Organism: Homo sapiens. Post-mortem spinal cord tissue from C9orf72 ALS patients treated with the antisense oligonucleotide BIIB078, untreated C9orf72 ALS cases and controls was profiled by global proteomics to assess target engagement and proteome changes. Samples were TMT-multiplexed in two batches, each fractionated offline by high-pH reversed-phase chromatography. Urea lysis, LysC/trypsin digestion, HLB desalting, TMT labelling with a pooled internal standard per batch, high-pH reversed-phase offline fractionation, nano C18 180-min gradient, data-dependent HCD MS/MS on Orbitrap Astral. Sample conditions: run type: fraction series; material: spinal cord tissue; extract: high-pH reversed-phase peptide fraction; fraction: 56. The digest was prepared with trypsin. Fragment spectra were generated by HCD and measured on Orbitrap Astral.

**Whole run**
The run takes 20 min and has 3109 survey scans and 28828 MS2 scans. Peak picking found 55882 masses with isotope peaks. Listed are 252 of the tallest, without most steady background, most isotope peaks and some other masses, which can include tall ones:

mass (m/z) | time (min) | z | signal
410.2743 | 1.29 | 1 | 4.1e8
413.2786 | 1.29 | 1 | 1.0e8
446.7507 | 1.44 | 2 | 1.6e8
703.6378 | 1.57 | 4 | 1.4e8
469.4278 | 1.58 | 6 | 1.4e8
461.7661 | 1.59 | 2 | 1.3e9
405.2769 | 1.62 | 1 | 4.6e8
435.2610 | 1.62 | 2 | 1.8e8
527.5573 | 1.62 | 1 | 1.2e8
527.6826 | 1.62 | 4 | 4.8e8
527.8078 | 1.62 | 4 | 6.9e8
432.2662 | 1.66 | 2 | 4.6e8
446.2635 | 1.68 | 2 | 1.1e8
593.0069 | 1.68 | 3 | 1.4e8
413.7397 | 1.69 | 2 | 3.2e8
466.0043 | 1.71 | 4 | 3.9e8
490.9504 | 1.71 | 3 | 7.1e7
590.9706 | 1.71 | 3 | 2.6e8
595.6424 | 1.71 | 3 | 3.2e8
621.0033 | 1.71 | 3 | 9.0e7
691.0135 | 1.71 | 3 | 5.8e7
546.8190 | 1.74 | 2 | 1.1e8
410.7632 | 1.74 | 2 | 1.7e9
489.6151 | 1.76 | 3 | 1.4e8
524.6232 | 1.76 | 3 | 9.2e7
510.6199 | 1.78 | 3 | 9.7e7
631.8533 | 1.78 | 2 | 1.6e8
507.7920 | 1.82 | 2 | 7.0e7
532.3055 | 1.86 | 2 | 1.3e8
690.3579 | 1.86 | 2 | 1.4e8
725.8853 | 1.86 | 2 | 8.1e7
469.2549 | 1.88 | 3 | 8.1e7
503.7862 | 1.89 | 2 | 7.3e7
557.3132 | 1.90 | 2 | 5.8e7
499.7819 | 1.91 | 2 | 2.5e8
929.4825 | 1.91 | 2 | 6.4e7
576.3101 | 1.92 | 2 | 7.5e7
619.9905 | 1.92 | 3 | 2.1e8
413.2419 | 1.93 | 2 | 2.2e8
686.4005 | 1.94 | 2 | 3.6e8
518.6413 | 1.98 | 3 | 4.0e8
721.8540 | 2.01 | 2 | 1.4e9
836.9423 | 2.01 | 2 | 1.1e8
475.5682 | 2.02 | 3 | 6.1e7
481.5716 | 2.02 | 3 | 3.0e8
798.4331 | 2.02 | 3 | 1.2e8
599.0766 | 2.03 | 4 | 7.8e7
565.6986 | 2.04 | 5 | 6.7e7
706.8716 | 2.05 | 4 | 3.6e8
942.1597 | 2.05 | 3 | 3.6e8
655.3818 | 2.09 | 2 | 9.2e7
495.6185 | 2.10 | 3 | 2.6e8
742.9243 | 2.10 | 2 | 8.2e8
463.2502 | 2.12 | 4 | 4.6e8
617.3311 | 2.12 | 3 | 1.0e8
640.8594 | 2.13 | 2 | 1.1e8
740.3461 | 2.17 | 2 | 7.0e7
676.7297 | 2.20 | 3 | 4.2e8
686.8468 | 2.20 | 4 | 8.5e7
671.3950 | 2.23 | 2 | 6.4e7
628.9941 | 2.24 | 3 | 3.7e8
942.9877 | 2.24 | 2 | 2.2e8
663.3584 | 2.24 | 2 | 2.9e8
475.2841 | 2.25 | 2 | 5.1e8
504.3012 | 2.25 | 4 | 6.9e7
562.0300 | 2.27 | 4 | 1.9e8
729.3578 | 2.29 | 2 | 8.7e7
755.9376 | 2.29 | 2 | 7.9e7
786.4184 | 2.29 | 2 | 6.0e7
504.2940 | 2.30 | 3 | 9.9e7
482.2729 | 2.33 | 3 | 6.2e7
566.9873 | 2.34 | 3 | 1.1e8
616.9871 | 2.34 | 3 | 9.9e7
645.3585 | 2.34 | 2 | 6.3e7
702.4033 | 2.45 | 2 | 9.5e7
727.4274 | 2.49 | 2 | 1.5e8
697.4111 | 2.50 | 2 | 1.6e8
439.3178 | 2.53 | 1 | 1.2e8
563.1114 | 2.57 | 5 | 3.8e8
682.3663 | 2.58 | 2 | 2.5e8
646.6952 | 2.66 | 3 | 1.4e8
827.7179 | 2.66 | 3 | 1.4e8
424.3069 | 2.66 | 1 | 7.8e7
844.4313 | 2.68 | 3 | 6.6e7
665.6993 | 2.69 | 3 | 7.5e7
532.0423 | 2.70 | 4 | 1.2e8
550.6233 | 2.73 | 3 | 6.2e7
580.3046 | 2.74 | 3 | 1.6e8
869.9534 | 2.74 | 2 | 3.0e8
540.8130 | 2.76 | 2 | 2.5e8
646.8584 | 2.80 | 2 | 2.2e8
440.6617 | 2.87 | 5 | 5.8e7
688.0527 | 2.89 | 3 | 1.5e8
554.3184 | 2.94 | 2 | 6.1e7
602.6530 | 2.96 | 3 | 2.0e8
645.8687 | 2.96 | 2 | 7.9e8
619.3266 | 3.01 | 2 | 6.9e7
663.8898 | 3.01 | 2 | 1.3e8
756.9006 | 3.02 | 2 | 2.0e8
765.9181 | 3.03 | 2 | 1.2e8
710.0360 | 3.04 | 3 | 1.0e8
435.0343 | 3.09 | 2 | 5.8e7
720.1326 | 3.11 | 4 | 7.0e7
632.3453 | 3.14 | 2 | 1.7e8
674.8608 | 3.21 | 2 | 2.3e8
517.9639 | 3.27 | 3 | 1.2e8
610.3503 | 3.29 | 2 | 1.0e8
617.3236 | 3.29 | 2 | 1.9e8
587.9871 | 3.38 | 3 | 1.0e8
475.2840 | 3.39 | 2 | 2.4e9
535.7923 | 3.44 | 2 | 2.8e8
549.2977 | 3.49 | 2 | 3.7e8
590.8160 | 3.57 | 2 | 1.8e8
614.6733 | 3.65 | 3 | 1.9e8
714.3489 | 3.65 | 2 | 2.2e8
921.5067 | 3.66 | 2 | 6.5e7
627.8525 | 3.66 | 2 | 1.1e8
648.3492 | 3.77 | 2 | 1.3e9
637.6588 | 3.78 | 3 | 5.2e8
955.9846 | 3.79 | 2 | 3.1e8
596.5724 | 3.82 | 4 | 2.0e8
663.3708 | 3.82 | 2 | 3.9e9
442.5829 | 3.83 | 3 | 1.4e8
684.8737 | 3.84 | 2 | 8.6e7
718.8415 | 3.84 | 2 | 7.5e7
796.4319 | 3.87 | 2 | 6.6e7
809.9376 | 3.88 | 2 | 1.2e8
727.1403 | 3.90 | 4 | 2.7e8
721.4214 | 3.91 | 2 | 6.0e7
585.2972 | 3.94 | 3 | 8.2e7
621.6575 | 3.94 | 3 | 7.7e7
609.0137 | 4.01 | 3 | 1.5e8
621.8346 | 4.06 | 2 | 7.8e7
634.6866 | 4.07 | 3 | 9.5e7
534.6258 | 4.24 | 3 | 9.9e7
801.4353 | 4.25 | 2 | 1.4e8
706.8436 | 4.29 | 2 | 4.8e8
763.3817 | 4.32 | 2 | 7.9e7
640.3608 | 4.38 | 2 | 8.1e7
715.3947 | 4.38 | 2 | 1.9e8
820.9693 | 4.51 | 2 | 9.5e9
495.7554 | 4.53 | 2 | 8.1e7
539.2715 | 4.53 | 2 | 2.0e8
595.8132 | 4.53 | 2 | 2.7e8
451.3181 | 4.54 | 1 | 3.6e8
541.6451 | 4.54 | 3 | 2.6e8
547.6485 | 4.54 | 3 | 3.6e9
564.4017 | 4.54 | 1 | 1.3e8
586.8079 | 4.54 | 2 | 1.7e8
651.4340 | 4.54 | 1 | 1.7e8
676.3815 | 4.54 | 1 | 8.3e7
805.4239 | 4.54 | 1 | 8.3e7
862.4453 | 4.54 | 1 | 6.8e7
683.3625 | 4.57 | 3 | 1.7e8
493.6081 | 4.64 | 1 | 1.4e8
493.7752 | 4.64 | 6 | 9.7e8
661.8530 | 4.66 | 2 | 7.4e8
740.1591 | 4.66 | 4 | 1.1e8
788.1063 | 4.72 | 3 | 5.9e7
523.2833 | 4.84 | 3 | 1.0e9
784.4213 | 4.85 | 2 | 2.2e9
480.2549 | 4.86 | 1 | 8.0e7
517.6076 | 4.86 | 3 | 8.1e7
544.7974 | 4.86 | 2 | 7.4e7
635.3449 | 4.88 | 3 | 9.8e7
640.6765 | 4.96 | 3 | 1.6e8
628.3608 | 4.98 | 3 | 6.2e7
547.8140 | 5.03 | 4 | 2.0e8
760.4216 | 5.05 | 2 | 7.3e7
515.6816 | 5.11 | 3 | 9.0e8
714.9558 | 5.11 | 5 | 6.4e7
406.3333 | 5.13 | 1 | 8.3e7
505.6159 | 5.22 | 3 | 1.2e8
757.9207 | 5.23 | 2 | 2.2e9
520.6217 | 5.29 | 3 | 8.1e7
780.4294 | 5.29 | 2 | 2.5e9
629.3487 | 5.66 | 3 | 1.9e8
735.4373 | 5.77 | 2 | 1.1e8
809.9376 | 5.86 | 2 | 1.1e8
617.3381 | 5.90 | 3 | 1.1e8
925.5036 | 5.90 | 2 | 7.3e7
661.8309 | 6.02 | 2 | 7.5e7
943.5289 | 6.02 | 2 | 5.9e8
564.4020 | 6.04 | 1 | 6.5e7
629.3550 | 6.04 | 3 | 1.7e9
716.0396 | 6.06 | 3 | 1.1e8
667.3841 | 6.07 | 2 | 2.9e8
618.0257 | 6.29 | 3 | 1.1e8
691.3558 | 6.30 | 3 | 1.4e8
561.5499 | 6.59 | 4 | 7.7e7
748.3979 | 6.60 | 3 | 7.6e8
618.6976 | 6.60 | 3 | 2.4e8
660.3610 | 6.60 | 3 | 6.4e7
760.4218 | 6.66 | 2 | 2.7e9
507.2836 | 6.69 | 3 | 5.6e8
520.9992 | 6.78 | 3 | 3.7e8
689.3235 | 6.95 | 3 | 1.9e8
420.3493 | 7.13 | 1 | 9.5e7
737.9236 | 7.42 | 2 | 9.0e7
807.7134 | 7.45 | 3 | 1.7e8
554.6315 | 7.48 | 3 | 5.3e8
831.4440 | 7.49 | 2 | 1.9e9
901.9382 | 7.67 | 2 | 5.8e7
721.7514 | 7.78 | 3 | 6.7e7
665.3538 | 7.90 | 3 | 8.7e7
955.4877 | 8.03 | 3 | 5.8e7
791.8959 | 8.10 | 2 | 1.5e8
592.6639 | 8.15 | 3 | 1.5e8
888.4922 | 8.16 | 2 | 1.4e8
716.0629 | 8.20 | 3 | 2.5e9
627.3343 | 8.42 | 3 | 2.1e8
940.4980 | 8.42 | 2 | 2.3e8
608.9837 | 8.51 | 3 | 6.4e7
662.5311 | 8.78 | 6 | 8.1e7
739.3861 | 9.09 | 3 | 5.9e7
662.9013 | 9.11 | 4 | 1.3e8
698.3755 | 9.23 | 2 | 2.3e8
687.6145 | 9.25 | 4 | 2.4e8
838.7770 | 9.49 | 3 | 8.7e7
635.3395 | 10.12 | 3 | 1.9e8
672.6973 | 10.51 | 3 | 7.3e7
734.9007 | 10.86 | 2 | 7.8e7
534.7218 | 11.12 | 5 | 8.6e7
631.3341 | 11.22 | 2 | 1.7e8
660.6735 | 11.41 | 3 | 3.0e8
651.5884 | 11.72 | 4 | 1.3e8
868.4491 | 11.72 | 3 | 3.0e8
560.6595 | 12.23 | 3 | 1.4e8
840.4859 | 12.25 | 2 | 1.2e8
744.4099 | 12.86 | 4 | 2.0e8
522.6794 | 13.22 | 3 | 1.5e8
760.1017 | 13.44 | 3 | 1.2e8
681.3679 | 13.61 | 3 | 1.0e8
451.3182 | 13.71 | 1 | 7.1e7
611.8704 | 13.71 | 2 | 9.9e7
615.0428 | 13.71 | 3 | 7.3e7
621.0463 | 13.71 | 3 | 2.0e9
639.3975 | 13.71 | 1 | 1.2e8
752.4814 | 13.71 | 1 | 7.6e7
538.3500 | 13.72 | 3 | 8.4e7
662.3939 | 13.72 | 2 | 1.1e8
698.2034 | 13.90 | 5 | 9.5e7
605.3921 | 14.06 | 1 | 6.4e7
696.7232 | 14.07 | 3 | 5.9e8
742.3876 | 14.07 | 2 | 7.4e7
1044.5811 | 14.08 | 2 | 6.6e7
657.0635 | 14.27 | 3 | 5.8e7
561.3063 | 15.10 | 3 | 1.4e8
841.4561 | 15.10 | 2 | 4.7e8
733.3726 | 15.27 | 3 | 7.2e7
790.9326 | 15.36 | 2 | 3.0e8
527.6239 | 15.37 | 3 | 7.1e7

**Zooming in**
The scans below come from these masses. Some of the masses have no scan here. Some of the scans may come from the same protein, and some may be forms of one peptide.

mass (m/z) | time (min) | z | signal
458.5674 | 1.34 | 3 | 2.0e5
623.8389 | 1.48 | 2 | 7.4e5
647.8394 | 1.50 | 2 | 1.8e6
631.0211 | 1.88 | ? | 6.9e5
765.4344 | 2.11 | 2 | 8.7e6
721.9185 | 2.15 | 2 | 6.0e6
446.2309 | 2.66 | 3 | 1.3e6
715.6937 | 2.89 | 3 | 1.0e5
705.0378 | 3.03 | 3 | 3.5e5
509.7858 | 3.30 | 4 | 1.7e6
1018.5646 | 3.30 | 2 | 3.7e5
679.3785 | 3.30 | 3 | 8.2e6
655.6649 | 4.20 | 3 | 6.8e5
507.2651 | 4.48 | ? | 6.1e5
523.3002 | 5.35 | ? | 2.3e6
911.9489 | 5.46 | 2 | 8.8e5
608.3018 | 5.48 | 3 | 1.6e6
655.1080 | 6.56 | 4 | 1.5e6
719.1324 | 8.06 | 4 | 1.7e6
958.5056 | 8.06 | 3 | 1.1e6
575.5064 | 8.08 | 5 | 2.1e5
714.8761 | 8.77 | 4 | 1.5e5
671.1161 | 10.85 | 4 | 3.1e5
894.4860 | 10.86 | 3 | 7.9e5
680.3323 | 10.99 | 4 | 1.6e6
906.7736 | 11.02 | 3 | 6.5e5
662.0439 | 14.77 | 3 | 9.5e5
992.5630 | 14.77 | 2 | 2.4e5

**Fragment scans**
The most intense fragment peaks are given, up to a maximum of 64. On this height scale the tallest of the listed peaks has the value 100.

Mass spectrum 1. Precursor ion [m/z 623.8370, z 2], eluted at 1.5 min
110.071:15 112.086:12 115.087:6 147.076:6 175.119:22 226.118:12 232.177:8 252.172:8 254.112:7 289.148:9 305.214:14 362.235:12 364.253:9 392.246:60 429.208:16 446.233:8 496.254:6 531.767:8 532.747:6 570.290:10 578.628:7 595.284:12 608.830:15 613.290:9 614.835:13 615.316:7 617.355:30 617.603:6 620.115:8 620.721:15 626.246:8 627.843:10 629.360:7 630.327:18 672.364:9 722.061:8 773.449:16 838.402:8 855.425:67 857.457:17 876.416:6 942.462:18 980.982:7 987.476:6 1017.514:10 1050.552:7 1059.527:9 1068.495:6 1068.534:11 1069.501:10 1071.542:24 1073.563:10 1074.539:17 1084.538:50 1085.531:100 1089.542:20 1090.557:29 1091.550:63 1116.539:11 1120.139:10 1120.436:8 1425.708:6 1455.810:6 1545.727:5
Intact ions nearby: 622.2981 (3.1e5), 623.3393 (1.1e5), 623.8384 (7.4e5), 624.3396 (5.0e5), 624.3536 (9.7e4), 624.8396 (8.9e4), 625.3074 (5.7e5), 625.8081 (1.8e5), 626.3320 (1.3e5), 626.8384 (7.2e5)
Explained peaks: y1 175.12 | y4 446.23 | y6 630.33 | y8 855.43 | b1 392.25 | b3 617.36 | y4-NH3 429.21 | y6-NH3 613.29 | y8-NH3 838.40 | a1 364.25 | parent-H2O²⁺ 614.84 | parent-NH3²⁺ 615.32 | imm(R-NH3) 112.09 | tag ion 305.21
Candidates:
* [TMTpro]-SPQPSPSSR [0.95]
Source protein: FERM, ARHGEF and pleckstrin domain-containing protein 2 (FARP2, O94887)

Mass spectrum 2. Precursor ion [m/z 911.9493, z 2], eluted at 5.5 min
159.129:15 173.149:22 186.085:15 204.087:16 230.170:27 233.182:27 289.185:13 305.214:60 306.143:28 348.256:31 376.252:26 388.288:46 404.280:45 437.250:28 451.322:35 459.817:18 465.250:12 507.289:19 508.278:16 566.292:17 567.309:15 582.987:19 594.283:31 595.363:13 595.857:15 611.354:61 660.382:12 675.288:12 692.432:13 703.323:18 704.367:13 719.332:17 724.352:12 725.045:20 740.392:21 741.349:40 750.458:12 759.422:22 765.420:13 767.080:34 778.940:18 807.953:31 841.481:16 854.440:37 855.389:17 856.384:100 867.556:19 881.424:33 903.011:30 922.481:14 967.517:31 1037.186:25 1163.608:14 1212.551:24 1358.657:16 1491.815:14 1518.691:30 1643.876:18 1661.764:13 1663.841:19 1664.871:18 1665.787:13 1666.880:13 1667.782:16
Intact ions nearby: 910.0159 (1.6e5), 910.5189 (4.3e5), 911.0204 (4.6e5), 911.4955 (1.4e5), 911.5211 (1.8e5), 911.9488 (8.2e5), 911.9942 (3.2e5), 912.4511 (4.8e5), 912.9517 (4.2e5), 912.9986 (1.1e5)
Explained peaks: y1 451.32 | y2 611.35 | y3 740.39 | y4 854.44 | y5 967.52 | y8 1358.66 | b1 465.25 | b2 594.28 | b3 741.35 | b4 856.38 | b7 1212.55 | a1 437.25 | a2 566.29 | tag ion 305.21
Candidates:
* [TMTpro]-C[Carbamidomethyl]EFDINEC[Carbamidomethyl]K[TMTpro] [0.99]
Source protein: Vitamin K-dependent protein S (PROS1, P07225)

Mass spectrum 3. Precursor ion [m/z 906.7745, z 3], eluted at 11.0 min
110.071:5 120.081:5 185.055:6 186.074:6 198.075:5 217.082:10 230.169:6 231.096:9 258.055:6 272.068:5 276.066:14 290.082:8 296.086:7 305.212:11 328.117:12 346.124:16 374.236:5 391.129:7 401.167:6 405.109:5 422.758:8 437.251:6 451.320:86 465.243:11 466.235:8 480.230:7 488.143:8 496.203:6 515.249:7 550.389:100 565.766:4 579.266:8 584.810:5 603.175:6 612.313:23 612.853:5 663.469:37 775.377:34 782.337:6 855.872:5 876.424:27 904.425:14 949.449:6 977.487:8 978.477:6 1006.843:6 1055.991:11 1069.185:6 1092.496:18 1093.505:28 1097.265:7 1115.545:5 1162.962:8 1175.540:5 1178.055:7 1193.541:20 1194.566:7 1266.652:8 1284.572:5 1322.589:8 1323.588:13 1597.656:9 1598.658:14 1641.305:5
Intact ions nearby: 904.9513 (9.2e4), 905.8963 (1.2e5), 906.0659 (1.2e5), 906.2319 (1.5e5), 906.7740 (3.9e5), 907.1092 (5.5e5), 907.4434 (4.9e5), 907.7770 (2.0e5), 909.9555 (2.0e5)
Explained peaks: y1 451.32 | y2 550.39 | y3 663.47 | b1 465.24 | b2 612.31 | b3 775.38 | b4 876.42 | b6 1092.50 | b7 1193.54 | b8 1322.59 | b10 1597.66 | b7-H2O 1175.54 | a1 437.25 | internal TD 217.08 | internal TE 231.10 | internal EC[Carbamidomethyl]-H2O 272.07 | internal C[Carbamidomethyl]D 276.07 | internal EC[Carbamidomethyl] 290.08 | internal DTE-H2O 328.12 | internal DTE 346.12 | internal TEC[Carbamidomethyl] 391.13 | internal EC[Carbamidomethyl]D 405.11 | imm(F) 120.08 | tag ion 305.21 | b10 isotope 1598.66
Candidates:
* [TMTpro]-C[Carbamidomethyl]FYTTDTEC[Carbamidomethyl]DLTDEIVK[TMTpro] [0.99]
Source protein: Tissue factor (F3, P13726)

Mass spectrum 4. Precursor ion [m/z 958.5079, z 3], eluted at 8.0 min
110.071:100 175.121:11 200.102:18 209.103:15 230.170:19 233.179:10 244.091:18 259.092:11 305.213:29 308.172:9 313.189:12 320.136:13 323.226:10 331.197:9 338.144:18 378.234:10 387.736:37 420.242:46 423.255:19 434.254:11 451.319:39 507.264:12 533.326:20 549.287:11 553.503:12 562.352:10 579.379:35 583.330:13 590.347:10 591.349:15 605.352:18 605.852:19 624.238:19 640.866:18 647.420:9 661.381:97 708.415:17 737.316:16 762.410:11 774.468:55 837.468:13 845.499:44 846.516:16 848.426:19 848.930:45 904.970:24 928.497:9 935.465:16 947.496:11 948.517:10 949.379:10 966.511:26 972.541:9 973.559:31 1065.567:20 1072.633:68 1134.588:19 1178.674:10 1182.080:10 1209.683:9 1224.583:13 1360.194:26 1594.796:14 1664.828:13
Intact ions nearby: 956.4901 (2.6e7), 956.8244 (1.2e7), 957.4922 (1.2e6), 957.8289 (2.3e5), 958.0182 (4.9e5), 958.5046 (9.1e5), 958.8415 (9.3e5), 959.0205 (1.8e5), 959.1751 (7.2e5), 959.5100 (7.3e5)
Explained peaks: y1 451.32 | y2 579.38 | y3 708.42 | y4 837.47 | y5 966.51 | y6 1065.57 | y7 1178.67 | y12 1664.83 | b1 420.24 | b2 533.33 | b3 590.35 | b4 661.38 | b5 774.47 | b6 845.50 | b7 973.56 | b8 1072.63 | b9 1209.68 | b9²⁺ 605.35 | b10²⁺ 640.87 | b12²⁺ 762.41 | b14²⁺ 848.43 | b15²⁺ 904.97 | a3 562.35 | internal AQ 200.10 | internal HA 209.10 | internal EN 244.09 | internal EE 259.09 | internal VHA 308.17 | internal LAQ 313.19 | internal HAE-H2O 320.14 | internal HAE 338.14 | imm(H) 110.07 | tag ion 305.21 | b9²⁺ isotope 605.85
Candidates:
* [TMTpro]-DLGALAQVHAENGDIVEEEQK[TMTpro] [0.99]
Source protein: Dihydropyrimidinase-related protein 4 (DPYSL4, O14531)

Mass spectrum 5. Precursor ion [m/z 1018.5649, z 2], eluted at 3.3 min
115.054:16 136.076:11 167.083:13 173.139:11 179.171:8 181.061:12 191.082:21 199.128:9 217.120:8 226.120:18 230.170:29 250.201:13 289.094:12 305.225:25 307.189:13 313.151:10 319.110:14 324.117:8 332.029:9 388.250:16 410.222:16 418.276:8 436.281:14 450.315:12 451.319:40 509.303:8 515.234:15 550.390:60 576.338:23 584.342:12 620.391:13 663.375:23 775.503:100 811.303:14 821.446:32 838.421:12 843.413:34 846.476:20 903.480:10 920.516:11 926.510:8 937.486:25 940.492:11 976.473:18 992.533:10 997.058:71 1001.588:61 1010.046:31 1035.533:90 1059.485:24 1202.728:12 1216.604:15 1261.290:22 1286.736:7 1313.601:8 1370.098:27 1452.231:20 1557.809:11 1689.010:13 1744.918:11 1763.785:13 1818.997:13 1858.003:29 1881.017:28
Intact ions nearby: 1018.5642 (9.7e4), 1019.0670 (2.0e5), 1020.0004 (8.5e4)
Explained peaks: y1 451.32 | y2 550.39 | y4 775.50 | y6 1001.59 | y9 1286.74 | b2 576.34 | b3 663.38 | b5 821.45 | b6 920.52 | b7 1035.53 | b6-NH3 903.48 | parent-NH3²⁺ 1010.05
Candidates:
* [TMTpro]-NR[Deamidated]SSAVDPEPQVK[TMTpro] [0.95]
Source protein: Heterochromatin protein 1-binding protein 3 (HP1BP3, Q5SSJ5)

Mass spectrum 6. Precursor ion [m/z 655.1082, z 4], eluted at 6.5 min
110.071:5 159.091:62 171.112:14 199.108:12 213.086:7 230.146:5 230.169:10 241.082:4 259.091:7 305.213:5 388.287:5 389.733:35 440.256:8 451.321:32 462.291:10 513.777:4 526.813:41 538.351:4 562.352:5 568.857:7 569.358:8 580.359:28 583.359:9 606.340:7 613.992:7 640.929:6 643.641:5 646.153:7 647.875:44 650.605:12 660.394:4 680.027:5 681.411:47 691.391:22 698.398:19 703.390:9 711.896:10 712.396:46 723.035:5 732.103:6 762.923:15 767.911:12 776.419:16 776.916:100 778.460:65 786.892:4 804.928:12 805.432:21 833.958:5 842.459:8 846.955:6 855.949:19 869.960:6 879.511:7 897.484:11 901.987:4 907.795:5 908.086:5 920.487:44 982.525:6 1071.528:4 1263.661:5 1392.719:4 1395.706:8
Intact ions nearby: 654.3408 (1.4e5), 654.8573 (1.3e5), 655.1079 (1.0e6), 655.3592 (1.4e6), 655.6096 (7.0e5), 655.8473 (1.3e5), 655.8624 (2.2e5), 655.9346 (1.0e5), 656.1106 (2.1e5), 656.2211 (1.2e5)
Explained peaks: y1 451.32 | y2 580.36 | y3 681.41 | y4 778.46 | y4²⁺ 389.73 | y5 879.51 | y5²⁺ 440.26 | b3²⁺ 462.29 | b4²⁺ 526.81 | b5²⁺ 583.36 | b6²⁺ 647.88 | b7²⁺ 712.40 | b8²⁺ 776.92 | b9²⁺ 869.96 | b10²⁺ 920.49 | y2-H2O 562.35 | b7-H2O²⁺ 703.39 | b8-H2O²⁺ 767.91 | parent-H2O⁴⁺ 650.61 | internal TP-CO 171.11 | internal TP 199.11 | internal EE-H2O 241.08 | internal EE 259.09 | imm(W) 159.09 | tag ion 305.21
Candidates:
* [TMTpro]-K[TMTpro]GEELEEEWTPTEK[TMTpro] [0.99]
Source protein: Adipocyte enhancer-binding protein 1 (AEBP1, Q8IUX7)

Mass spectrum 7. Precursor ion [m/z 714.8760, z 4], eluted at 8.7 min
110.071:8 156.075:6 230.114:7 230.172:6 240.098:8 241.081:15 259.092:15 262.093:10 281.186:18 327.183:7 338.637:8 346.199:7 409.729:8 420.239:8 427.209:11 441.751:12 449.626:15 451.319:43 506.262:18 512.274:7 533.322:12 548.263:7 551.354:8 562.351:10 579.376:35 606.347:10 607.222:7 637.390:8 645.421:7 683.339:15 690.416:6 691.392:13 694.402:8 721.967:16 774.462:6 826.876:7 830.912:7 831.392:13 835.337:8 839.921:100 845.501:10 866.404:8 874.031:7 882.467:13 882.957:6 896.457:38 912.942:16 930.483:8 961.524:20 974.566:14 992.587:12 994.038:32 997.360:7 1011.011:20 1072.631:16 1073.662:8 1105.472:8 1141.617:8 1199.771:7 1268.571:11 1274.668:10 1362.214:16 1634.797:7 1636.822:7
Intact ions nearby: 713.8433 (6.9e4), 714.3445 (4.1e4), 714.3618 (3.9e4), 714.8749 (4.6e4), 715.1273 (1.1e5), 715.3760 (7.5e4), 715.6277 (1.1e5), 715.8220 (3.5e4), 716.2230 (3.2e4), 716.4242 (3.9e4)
Explained peaks: y1 451.32 | y2 579.38 | b1 420.24 | b2 533.32 | b5 774.46 | b6 845.50 | b8 1072.63 | b14²⁺ 839.92 | b15²⁺ 896.46 | y3-H2O 690.42 | y3-NH3 691.39 | y3-NH3²⁺ 346.20 | b14-H2O²⁺ 830.91 | b14-NH3²⁺ 831.39 | a3 562.35 | imm(H) 110.07
Candidates:
* [TMTpro]-DLGALAQVHAEN[Ammonia-loss]GDIVEEEQK[TMTpro] [0.35]
* something unlisted [0.65]
Source protein: Dihydropyrimidinase-related protein 4 (DPYSL4, O14531), if the peptide is right

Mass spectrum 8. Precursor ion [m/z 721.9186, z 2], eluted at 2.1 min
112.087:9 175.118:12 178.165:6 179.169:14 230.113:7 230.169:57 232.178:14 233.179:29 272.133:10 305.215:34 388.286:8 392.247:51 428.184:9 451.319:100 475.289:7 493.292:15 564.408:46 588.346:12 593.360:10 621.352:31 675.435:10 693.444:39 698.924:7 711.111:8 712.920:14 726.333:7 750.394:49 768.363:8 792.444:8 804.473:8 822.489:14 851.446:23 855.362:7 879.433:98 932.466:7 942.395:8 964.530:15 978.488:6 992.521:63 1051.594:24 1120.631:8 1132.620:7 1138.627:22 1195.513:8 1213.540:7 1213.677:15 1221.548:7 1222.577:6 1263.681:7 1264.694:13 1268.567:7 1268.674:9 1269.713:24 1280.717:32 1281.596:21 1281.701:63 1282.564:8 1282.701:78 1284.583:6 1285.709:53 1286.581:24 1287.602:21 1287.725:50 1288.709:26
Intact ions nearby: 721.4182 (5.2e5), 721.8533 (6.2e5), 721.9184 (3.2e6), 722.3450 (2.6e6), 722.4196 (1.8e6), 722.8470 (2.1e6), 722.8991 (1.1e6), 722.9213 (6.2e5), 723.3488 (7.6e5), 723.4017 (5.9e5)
Explained peaks: y1 451.32 | y2 564.41 | y3 693.44 | y4 822.49 | y6 1051.59 | b1 392.25 | b2 493.29 | b3 621.35 | b4 750.39 | b5 879.43 | b6 992.52 | y3-H2O 675.44 | y4-H2O 804.47 | a3 593.36 | a5 851.45 | a6 964.53 | parent-H2O²⁺ 712.92 | internal TQ 230.11 | tag ion 305.22
Candidates:
* [TMTpro]-STQEEIK[TMTpro] [0.99]
Source protein: Cofilin-2 (CFL2, Q9Y281)

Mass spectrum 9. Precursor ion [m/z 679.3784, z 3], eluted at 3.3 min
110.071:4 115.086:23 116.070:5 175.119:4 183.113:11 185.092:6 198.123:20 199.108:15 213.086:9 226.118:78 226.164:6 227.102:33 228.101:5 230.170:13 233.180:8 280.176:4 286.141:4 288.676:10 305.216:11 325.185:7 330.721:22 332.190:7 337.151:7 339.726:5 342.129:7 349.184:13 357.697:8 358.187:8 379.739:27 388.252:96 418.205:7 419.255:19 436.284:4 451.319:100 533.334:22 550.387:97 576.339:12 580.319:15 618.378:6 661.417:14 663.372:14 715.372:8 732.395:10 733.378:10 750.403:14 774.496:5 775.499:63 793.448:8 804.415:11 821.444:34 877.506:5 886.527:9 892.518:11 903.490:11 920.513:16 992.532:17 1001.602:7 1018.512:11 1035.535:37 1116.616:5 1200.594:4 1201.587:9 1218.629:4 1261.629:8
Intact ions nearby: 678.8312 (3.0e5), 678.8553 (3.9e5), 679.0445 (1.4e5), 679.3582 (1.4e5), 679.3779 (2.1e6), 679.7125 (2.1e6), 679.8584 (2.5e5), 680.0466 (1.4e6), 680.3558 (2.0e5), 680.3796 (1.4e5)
The same neutral mass as scan 5, in a different charge state and at about the same time. The peaks in common include scan 5's b3, b5, b6, b7, y1, y2, y4 and y6.
Explained peaks: y1 451.32 | y1²⁺ 226.16 | y2 550.39 | y3²⁺ 339.73 | y4 775.50 | y4²⁺ 388.25 | y6 1001.60 | y7 1116.62 | b1 419.26 | b2 576.34 | b2²⁺ 288.68 | b3 663.37 | b3²⁺ 332.19 | b4 750.40 | b5 821.44 | b6 920.51 | b7 1035.54 | b9 1261.63 | y3-NH3 661.42 | y4-NH3²⁺ 379.74 | y5-H2O 886.53 | b4-H2O 732.40 | b4-NH3 733.38 | b5-NH3 804.42 | b6-NH3 903.49 | b7-NH3 1018.51 | a5 793.45 | a6 892.52 | internal DP-CO 185.09 | internal PQ-CO 198.12 | internal PE-CO 199.11 | internal DP 213.09 | internal PQ 226.12 | internal PE 227.10 | internal AVD 286.14 | internal PQV 325.19 | internal DPE 342.13 | tag ion 305.22
Candidates:
* [TMTpro]-NR[Deamidated]SSAVDPEPQVK[TMTpro] [0.90]
Source protein: Heterochromatin protein 1-binding protein 3 (HP1BP3, Q5SSJ5)

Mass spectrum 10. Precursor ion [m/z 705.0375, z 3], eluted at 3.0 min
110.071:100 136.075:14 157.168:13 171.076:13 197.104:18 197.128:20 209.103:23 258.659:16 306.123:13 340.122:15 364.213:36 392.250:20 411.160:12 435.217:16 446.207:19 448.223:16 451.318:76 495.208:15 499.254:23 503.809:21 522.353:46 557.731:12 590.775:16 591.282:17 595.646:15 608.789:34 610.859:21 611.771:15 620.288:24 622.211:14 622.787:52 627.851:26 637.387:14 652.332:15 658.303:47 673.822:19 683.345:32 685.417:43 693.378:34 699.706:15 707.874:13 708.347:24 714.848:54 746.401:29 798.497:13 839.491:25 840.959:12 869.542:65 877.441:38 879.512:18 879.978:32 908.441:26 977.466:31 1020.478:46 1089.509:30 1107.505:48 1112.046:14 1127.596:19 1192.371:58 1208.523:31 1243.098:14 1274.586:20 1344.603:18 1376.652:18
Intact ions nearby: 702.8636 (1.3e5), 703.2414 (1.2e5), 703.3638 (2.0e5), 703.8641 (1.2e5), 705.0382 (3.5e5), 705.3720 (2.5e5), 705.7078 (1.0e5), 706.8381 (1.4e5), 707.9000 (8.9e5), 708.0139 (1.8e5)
Explained peaks: y1 451.32 | y2 522.35 | y3 685.42 | y4 798.50 | y5 869.54 | y6²⁺ 503.81 | b1 392.25 | b4 693.38 | b7 1020.48 | b8 1107.51 | b9²⁺ 622.79 | b10²⁺ 658.30 | b11²⁺ 714.85 | b8-H2O 1089.51 | internal HA 209.10 | internal DSH 340.12 | internal DSHA 411.16 | imm(H) 110.07 | imm(Y) 136.08
Candidates:
* [TMTpro]-STAEPDDSHALYAK[TMTpro] [0.99]
Source protein: Atrial natriuretic peptide receptor 2 (NPR2, P20594)

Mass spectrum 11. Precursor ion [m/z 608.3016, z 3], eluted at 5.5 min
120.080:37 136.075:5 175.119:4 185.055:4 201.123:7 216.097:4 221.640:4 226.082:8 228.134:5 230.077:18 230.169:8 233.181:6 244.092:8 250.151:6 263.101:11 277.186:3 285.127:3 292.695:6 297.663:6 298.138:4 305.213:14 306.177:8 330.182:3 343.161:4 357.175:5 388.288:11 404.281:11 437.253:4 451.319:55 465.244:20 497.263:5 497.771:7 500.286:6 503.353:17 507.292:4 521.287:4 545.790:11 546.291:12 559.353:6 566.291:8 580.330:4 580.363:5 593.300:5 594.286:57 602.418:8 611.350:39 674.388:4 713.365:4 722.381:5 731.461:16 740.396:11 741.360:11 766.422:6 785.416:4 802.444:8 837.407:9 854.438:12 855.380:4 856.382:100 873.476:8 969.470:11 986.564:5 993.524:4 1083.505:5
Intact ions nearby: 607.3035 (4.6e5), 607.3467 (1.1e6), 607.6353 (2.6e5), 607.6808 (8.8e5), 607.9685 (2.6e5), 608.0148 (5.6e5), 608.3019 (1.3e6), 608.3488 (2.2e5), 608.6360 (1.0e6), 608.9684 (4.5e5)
The same neutral mass as scan 2, at another charge and at about the same time. Shared peaks include scan 2's b1, b2, b3, b4, y1, y2, y3 and y4.
Explained peaks: y1 451.32 | y2 611.35 | y2²⁺ 306.18 | y3 740.40 | y4 854.44 | b1 465.24 | b2 594.29 | b3 741.36 | b4 856.38 | b5 969.47 | b6 1083.51 | y2-NH3²⁺ 297.66 | y3-H2O 722.38 | y4-NH3 837.41 | a1 437.25 | a2 566.29 | a3 713.37 | internal NE-CO 216.10 | internal NE-H2O 226.08 | internal IN 228.13 | internal NE 244.09 | internal FD 263.10 | internal DIN 343.16 | internal INE 357.18 | imm(F) 120.08 | tag ion 305.21
Candidates:
* [TMTpro]-C[Carbamidomethyl]EFDINEC[Carbamidomethyl]K[TMTpro] [0.99]
Source protein: Vitamin K-dependent protein S (PROS1, P07225)

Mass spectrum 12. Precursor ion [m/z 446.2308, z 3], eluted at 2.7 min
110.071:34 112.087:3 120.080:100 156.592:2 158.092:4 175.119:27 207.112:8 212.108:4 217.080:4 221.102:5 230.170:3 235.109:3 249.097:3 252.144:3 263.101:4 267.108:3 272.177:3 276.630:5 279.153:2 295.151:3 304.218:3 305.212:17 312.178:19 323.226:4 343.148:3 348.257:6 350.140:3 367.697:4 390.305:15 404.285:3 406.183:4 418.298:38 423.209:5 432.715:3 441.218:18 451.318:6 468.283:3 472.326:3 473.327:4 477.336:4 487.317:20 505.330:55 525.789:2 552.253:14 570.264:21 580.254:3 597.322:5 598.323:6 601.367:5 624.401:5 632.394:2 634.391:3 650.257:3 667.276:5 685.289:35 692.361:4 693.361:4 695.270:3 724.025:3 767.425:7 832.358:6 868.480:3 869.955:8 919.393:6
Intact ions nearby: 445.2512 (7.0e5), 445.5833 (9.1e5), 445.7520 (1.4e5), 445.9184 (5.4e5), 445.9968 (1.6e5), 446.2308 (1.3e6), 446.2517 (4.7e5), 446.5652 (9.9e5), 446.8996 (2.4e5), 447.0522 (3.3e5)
Explained peaks: y1 175.12 | y2 312.18 | y2²⁺ 156.59 | y3 441.22 | y4 570.26 | y5 685.29 | y5²⁺ 343.15 | y6 832.36 | y7 919.39 | b1 418.30 | b2 505.33 | b4 767.43 | y1-NH3 158.09 | y2-NH3 295.15 | y3-H2O 423.21 | y3-H2O²⁺ 212.11 | y4-H2O 552.25 | y4-H2O²⁺ 276.63 | y5-H2O 667.28 | b2-H2O 487.32 | b3-H2O 634.39 | a1 390.31 | a2 477.34 | a3 624.40 | internal SF-CO 207.11 | internal SF 235.11 | internal EH-H2O 249.10 | internal FD 263.10 | internal EH 267.11 | imm(H) 110.07 | imm(R-NH3) 112.09 | imm(F) 120.08 | tag ion 305.21
Candidates:
* [TMTpro]-LSFDEEHR [0.99]
Source protein: Adenomatous polyposis coli protein (APC, P25054)

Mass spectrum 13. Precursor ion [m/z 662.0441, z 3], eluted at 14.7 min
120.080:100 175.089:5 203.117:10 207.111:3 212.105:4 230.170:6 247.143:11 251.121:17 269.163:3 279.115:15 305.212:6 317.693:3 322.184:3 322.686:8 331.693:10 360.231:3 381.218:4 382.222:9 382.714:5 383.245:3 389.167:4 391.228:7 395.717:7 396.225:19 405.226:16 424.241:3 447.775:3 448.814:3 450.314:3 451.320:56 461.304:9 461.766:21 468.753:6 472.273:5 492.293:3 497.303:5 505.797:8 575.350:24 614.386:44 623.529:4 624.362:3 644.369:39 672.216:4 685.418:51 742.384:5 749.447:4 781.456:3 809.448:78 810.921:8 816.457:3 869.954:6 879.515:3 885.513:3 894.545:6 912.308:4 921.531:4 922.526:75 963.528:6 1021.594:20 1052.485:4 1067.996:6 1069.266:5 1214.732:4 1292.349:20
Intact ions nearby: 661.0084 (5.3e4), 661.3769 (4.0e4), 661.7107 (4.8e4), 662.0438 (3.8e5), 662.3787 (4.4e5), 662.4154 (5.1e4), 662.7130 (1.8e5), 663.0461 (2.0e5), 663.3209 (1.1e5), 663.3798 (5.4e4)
Explained peaks: y1 451.32 | y2 614.39 | y3 685.42 | y4 816.46 | y5 963.53 | b2 461.30 | b3 575.35 | b5 809.45 | b6 922.53 | b7 1021.59 | b4-H2O 644.37 | a5 781.46 | internal VF 247.14 | internal FM-CO 251.12 | internal FM 279.12 | imm(F) 120.08 | tag ion 305.21
Candidates:
* [TMTpro]-GVNSFLVFMAYK[TMTpro] [0.99]
Source protein: Dihydropyrimidinase-related protein 4 (DPYSL4, O14531)

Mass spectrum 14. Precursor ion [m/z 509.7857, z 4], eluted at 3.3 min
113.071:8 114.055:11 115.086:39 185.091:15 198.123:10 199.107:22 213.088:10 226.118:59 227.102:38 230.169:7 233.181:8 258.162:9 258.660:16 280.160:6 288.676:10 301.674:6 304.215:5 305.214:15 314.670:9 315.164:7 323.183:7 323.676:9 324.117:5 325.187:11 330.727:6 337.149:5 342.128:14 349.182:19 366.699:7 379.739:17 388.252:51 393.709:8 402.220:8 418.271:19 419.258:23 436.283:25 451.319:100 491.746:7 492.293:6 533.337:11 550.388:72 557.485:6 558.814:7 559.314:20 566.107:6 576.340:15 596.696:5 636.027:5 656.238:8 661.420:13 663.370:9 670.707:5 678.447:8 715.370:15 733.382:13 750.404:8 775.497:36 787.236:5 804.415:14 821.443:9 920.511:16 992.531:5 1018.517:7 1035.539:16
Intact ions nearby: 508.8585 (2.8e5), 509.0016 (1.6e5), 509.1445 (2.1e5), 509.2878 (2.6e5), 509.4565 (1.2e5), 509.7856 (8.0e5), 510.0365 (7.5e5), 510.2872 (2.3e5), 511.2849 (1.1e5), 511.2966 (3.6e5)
The same neutral mass as scan 9, in a different charge state and at about the same time. Shared peaks include that scan's b4, b5, b6, b7, y1, y2, y4 and y4²⁺.
Explained peaks: y1 451.32 | y2 550.39 | y3 678.45 | y4 775.50 | y4²⁺ 388.25 | y7²⁺ 558.81 | b1 419.26 | b2 576.34 | b2²⁺ 288.68 | b3 663.37 | b4 750.40 | b5 821.44 | b6 920.51 | b7 1035.54 | y3-NH3 661.42 | y4-NH3²⁺ 379.74 | y6-H2O²⁺ 492.29 | b2-NH3 559.31 | b2-NH3²⁺ 280.16 | b3-H2O²⁺ 323.18 | b3-NH3²⁺ 323.68 | b4-NH3 733.38 | b4-H2O²⁺ 366.70 | b5-NH3 804.42 | b5-H2O²⁺ 402.22 | b7-NH3 1018.52 | internal DP-CO 185.09 | internal PQ-CO 198.12 | internal PE-CO 199.11 | internal DP 213.09 | internal PQ 226.12 | internal PE 227.10 | internal DPE-H2O 324.12 | internal PQV 325.19 | internal DPE 342.13 | tag ion 305.21
Candidates:
* [TMTpro]-NR[Deamidated]SSAVDPEPQVK[TMTpro] [0.90]
Source protein: Heterochromatin protein 1-binding protein 3 (HP1BP3, Q5SSJ5)

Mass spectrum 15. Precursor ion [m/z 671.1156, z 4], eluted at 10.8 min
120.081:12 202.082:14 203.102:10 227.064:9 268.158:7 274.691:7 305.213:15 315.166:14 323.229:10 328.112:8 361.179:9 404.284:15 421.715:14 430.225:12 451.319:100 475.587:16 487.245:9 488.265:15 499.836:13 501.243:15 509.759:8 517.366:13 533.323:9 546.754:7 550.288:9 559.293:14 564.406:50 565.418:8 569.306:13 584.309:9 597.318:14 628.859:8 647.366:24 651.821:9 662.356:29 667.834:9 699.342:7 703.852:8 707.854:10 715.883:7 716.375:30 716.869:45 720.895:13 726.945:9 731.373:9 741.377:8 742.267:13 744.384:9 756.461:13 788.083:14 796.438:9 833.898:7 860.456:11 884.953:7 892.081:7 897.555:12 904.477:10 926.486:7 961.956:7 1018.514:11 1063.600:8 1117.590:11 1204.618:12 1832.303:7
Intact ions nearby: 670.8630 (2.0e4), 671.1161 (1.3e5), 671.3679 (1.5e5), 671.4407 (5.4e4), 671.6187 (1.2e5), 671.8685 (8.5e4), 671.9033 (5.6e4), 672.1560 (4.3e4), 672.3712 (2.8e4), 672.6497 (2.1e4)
Explained peaks: y1 451.32 | y2 564.41 | b1 404.28 | b2 533.32 | b3 647.37 | b5 904.48 | b6 1018.51 | b7 1117.59 | b8 1204.62 | internal SNL 315.17 | tag ion 305.21
Candidates:
* [TMTpro]-VENQENVSNLVIEDTELK[TMTpro] [0.99]
Source protein: Adenylyl cyclase-associated protein 1 (CAP1, Q01518)

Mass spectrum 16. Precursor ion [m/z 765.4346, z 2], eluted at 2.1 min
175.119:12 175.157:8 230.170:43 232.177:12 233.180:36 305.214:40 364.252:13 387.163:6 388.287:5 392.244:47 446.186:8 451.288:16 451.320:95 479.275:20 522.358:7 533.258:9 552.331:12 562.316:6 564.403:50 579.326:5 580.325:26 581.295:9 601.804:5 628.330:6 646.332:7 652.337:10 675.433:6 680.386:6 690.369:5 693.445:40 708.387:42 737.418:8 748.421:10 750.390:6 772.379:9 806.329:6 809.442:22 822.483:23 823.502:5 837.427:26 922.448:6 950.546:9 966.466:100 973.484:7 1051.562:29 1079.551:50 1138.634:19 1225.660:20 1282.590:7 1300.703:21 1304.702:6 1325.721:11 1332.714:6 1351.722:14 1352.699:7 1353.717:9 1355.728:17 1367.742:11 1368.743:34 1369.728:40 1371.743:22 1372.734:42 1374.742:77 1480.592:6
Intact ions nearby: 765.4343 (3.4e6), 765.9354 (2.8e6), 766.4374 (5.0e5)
Compared with scan 8, this peptide measures about 87.03 Da heavier. Shared peaks include that scan's b1, y1, y2, y3 and y4. Moved by the same mass: scan 8's b2 to 580.33 (b3 here), b3 to 708.39 (b4 here), b4 to 837.43 (b5 here), b5 to 966.47 (b6 here), b6 to 1079.55 (b7 here).
Explained peaks: y1 451.32 | y2 564.40 | y3 693.45 | y4 822.48 | y5 950.55 | y7 1138.63 | b1 392.24 | b2 479.28 | b3 580.33 | b4 708.39 | b5 837.43 | b6 966.47 | b7 1079.55 | y3-H2O 675.43 | b3-H2O 562.32 | b4-H2O 690.37 | a1 364.25 | a3 552.33 | a4 680.39 | a7 1051.56 | internal STQE 446.19 | tag ion 305.21
Candidates:
* [TMTpro]-SSTQEEIK[TMTpro] [0.99]
Source protein: Cofilin-2 (CFL2, Q9Y281)

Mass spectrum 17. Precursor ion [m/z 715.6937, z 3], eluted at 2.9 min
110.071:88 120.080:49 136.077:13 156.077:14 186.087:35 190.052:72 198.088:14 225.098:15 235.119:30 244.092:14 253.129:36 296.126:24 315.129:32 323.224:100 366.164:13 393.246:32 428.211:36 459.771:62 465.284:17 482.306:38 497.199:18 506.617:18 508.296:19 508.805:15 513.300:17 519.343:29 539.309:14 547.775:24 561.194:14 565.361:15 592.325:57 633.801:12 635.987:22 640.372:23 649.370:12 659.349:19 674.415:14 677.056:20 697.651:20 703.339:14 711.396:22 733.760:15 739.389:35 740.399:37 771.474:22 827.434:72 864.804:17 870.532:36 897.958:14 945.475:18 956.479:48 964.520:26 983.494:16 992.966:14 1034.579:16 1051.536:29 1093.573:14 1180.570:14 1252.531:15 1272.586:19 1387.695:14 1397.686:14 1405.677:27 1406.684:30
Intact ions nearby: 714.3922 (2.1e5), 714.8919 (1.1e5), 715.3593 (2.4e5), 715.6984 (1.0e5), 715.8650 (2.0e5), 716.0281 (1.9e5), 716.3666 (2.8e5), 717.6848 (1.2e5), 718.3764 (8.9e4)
Explained peaks: y4 482.31 | y7 740.40 | y8 827.43 | y9 956.48 | y11 1180.57 | y14 1405.68 | y14²⁺ 703.34 | b3 592.33 | b4 739.39 | b8 1051.54 | y4-NH3 465.28 | a4 711.40 | imm(H) 110.07 | imm(F) 120.08 | y14 isotope 1406.68
Candidates:
* [TMTpro]-DTAFPGASHESSGNPPLR isolated at M+1 [0.90]
Source protein: Rho-related BTB domain-containing protein 3 (RHOBTB3, O94955)

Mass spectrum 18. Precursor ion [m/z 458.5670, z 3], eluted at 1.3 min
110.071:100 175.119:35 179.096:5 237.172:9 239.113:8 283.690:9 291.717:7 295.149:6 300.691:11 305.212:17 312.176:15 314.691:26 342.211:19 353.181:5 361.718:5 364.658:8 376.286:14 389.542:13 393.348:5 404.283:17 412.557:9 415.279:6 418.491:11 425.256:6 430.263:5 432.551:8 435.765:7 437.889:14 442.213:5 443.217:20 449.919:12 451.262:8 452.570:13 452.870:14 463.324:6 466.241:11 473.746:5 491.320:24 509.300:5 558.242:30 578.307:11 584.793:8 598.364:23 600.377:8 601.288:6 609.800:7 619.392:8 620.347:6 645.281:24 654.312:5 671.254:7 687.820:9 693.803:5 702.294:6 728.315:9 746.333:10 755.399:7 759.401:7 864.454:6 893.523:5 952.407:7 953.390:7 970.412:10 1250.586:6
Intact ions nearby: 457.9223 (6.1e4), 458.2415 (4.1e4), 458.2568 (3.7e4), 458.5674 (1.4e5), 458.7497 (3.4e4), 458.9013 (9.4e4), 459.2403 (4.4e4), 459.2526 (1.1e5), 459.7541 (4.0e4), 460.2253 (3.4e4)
Explained peaks: y1 175.12 | y2 312.18 | y3 443.22 | y4 558.24 | y5 645.28 | y6 746.33 | y8 970.41 | b1 404.28 | b2 491.32 | b3²⁺ 314.69 | b6²⁺ 466.24 | y2-NH3 295.15 | y6-H2O 728.32 | y6-H2O²⁺ 364.66 | y8-H2O 952.41 | y8-NH3 953.39 | a1 376.29 | a2 463.32 | a3 600.38 | parent-H2O³⁺ 452.57 | internal HT 239.11 | imm(H) 110.07 | tag ion 305.21
Candidates:
* [TMTpro]-VSHTSDMHR [0.99]
Source protein: Adenylyl cyclase-associated protein 1 (CAP1, Q01518)

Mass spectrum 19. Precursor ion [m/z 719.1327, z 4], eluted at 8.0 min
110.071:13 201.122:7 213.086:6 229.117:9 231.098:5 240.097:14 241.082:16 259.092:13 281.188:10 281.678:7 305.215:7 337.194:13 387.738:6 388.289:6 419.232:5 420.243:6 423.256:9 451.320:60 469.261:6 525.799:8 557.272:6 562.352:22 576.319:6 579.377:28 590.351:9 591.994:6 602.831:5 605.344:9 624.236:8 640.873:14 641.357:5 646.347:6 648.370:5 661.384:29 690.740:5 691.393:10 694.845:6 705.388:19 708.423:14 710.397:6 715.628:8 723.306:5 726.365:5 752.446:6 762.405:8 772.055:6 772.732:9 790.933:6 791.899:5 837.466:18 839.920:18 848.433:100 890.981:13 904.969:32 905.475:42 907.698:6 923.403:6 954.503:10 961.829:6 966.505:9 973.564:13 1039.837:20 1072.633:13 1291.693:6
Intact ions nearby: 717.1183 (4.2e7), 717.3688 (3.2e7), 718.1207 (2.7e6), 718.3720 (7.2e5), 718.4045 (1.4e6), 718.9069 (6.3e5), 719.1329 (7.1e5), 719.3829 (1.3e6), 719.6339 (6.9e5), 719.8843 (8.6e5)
Same neutral mass as scan 4, at another charge and at about the same time. Shared peaks include that scan's b12²⁺, b14²⁺, b15²⁺, y1, y2, y3, y4 and y5.
Explained peaks: y1 451.32 | y2 579.38 | y3 708.42 | y4 837.47 | y4²⁺ 419.23 | y5 966.51 | b1 420.24 | b3 590.35 | b4 661.38 | b7 973.56 | b8 1072.63 | b9²⁺ 605.34 | b10²⁺ 640.87 | b11²⁺ 705.39 | b12²⁺ 762.41 | b13²⁺ 790.93 | b14²⁺ 848.43 | b15²⁺ 904.97 | b16²⁺ 954.50 | y2-NH3²⁺ 281.68 | y3-NH3 691.39 | b14-NH3²⁺ 839.92 | a3 562.35 | internal DI-CO 201.12 | internal DI 229.12 | internal EE-CO 231.10 | internal EE-H2O 241.08 | internal EE 259.09 | imm(H) 110.07 | tag ion 305.22 | b15²⁺ isotope 905.48
Candidates:
* [TMTpro]-DLGALAQVHAENGDIVEEEQK[TMTpro] [0.99]
Source protein: Dihydropyrimidinase-related protein 4 (DPYSL4, O14531)

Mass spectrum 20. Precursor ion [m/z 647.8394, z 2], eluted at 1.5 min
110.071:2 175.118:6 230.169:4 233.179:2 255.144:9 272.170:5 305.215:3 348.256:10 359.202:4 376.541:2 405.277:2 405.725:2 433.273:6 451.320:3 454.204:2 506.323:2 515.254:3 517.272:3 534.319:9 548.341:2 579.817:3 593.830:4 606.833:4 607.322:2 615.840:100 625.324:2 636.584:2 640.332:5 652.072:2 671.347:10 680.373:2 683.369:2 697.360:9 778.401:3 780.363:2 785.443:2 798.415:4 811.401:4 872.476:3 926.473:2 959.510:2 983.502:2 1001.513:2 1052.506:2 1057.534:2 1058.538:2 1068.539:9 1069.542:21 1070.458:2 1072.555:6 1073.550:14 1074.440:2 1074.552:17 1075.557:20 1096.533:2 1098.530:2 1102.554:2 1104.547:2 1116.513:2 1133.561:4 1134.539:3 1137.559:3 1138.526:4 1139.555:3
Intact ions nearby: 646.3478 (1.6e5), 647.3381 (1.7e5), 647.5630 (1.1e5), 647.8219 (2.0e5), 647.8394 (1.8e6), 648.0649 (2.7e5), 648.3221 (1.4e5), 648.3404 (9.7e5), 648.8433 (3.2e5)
Explained peaks: y1 175.12 | y2 272.17 | y3 359.20 | y5 517.27 | b1 433.27 | b2 534.32 | b4 778.40 | y2-NH3 255.14 | y7-CH4SO 697.36 | b5-CH4SO 785.44 | b6-CH4SO 872.48 | b7-CH4SO 959.51 | b8-H2O 1102.55 | a1 405.28 | a2 506.32 | parent-CH4SO²⁺ 615.84 | tag ion 305.22
Candidates:
* [TMTpro]-QTPM[Oxidation]ASSPR [0.70]
* [TMTpro]-QTP[Oxidation]MASSPR [0.10]
* something unlisted [0.20]
Localization is not certain.
Source protein: Heterochromatin protein 1-binding protein 3 (HP1BP3, Q5SSJ5)

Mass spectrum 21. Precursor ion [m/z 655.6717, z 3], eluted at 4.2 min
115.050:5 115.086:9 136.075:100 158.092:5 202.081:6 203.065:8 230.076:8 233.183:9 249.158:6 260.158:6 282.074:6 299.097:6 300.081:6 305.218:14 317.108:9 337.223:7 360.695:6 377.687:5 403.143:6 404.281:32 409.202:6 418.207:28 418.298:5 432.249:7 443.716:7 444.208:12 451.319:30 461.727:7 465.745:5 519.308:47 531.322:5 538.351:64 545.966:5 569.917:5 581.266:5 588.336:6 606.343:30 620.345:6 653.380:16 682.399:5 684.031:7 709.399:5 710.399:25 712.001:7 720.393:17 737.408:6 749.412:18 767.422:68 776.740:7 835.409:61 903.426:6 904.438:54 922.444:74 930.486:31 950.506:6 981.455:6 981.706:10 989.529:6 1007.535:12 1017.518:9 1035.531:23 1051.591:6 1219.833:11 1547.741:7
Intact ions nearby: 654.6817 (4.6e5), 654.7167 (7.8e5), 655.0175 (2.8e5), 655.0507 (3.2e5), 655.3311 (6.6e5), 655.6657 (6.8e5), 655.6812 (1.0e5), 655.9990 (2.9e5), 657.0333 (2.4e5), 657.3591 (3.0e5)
Explained peaks: y1 451.32 | y2 538.35 | y3 653.38 | y4 710.40 | y5 767.42 | y6 930.49 | y6²⁺ 465.75 | b1 404.28 | b2 519.31 | b3 606.34 | b4 720.39 | b5 835.41 | b6 922.44 | b7 1035.53 | y5-H2O 749.41 | b3-H2O 588.34 | b6-H2O 904.44 | b7-H2O 1017.52 | a7 1007.54 | internal GG 115.05 | internal SN 202.08 | internal DS 203.07 | internal ND 230.08 | internal DSN-H2O 299.10 | internal DSN 317.11 | imm(Y) 136.08
Candidates:
* [TMTpro]-VDSNDSLYGGDSK[TMTpro] [0.99]
Source protein: VPS35 endosomal protein-sorting factor-like (VPS35L, Q7Z3J2)

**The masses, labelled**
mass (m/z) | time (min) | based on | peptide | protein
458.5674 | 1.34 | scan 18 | [TMTpro]-VSHTSDMHR | CAP1
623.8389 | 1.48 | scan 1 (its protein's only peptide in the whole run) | [TMTpro]-SPQPSPSSR | FARP2 (rests on one peptide)
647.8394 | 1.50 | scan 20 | [TMTpro]-QTPM[Oxidation]ASSPR (site uncertain) | HP1BP3
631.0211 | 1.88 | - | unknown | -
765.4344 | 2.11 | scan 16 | [TMTpro]-SSTQEEIK[TMTpro] | CFL2
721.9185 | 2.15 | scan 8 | [TMTpro]-STQEEIK[TMTpro] | CFL2
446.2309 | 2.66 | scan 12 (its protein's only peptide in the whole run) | [TMTpro]-LSFDEEHR | APC (rests on one peptide)
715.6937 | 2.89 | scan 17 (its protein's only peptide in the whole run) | [TMTpro]-DTAFPGASHESSGNPPLR isolated at M+1 | RHOBTB3 (rests on one peptide)
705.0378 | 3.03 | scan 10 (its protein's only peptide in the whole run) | [TMTpro]-STAEPDDSHALYAK[TMTpro] | NPR2 (rests on one peptide)
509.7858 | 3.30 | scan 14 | [TMTpro]-NR[Deamidated]SSAVDPEPQVK[TMTpro] | HP1BP3
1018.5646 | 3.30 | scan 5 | [TMTpro]-NR[Deamidated]SSAVDPEPQVK[TMTpro] | HP1BP3
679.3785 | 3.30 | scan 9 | [TMTpro]-NR[Deamidated]SSAVDPEPQVK[TMTpro] | HP1BP3
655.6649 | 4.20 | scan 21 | [TMTpro]-VDSNDSLYGGDSK[TMTpro] | VPS35L
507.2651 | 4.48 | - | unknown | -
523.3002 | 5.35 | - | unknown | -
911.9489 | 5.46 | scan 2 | [TMTpro]-C[Carbamidomethyl]EFDINEC[Carbamidomethyl]K[TMTpro] | PROS1
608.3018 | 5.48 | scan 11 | [TMTpro]-C[Carbamidomethyl]EFDINEC[Carbamidomethyl]K[TMTpro] | PROS1
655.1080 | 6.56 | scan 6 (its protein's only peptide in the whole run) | [TMTpro]-K[TMTpro]GEELEEEWTPTEK[TMTpro] | AEBP1 (rests on one peptide)
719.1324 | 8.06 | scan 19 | [TMTpro]-DLGALAQVHAENGDIVEEEQK[TMTpro] | DPYSL4
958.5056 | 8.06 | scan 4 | [TMTpro]-DLGALAQVHAENGDIVEEEQK[TMTpro] | DPYSL4
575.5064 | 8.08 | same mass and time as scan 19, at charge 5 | [TMTpro]-DLGALAQVHAENGDIVEEEQK[TMTpro] | DPYSL4
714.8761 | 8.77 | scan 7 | [TMTpro]-DLGALAQVHAEN[Ammonia-loss]GDIVEEEQK[TMTpro] (only a guess) | DPYSL4, if the peptide is right
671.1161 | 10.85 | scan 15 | [TMTpro]-VENQENVSNLVIEDTELK[TMTpro] | CAP1
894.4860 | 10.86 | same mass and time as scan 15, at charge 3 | [TMTpro]-VENQENVSNLVIEDTELK[TMTpro] | CAP1
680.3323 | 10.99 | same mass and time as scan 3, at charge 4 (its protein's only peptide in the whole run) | [TMTpro]-C[Carbamidomethyl]FYTTDTEC[Carbamidomethyl]DLTDEIVK[TMTpro] | F3 (rests on one peptide)
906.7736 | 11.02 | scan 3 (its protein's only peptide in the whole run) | [TMTpro]-C[Carbamidomethyl]FYTTDTEC[Carbamidomethyl]DLTDEIVK[TMTpro] | F3 (rests on one peptide)
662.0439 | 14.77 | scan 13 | [TMTpro]-GVNSFLVFMAYK[TMTpro] | DPYSL4
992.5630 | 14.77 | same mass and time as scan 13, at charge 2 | [TMTpro]-GVNSFLVFMAYK[TMTpro] | DPYSL4

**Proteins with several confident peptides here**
- Scans 4, 13 and 19: 2 peptides of Dihydropyrimidinase-related protein 4 (DPYSL4, O14531). These scans cover residues 160-171 and 190-210 of its 572 residues. Scan 7 may belong here too.
- Scans 5, 9, 14 and 20: 2 peptides of Heterochromatin protein 1-binding protein 3 (HP1BP3, Q5SSJ5). These scans cover residues 150-158 and 246-258 of its 553 residues.
- Scans 8 and 16: 2 peptides of Cofilin-2 (CFL2, Q9Y281). These scans cover residues 23-30 of its 166 residues.
- Scans 15 and 18: 2 peptides of Adenylyl cyclase-associated protein 1 (CAP1, Q01518). These scans cover residues 21-29 and 331-348 of its 475 residues.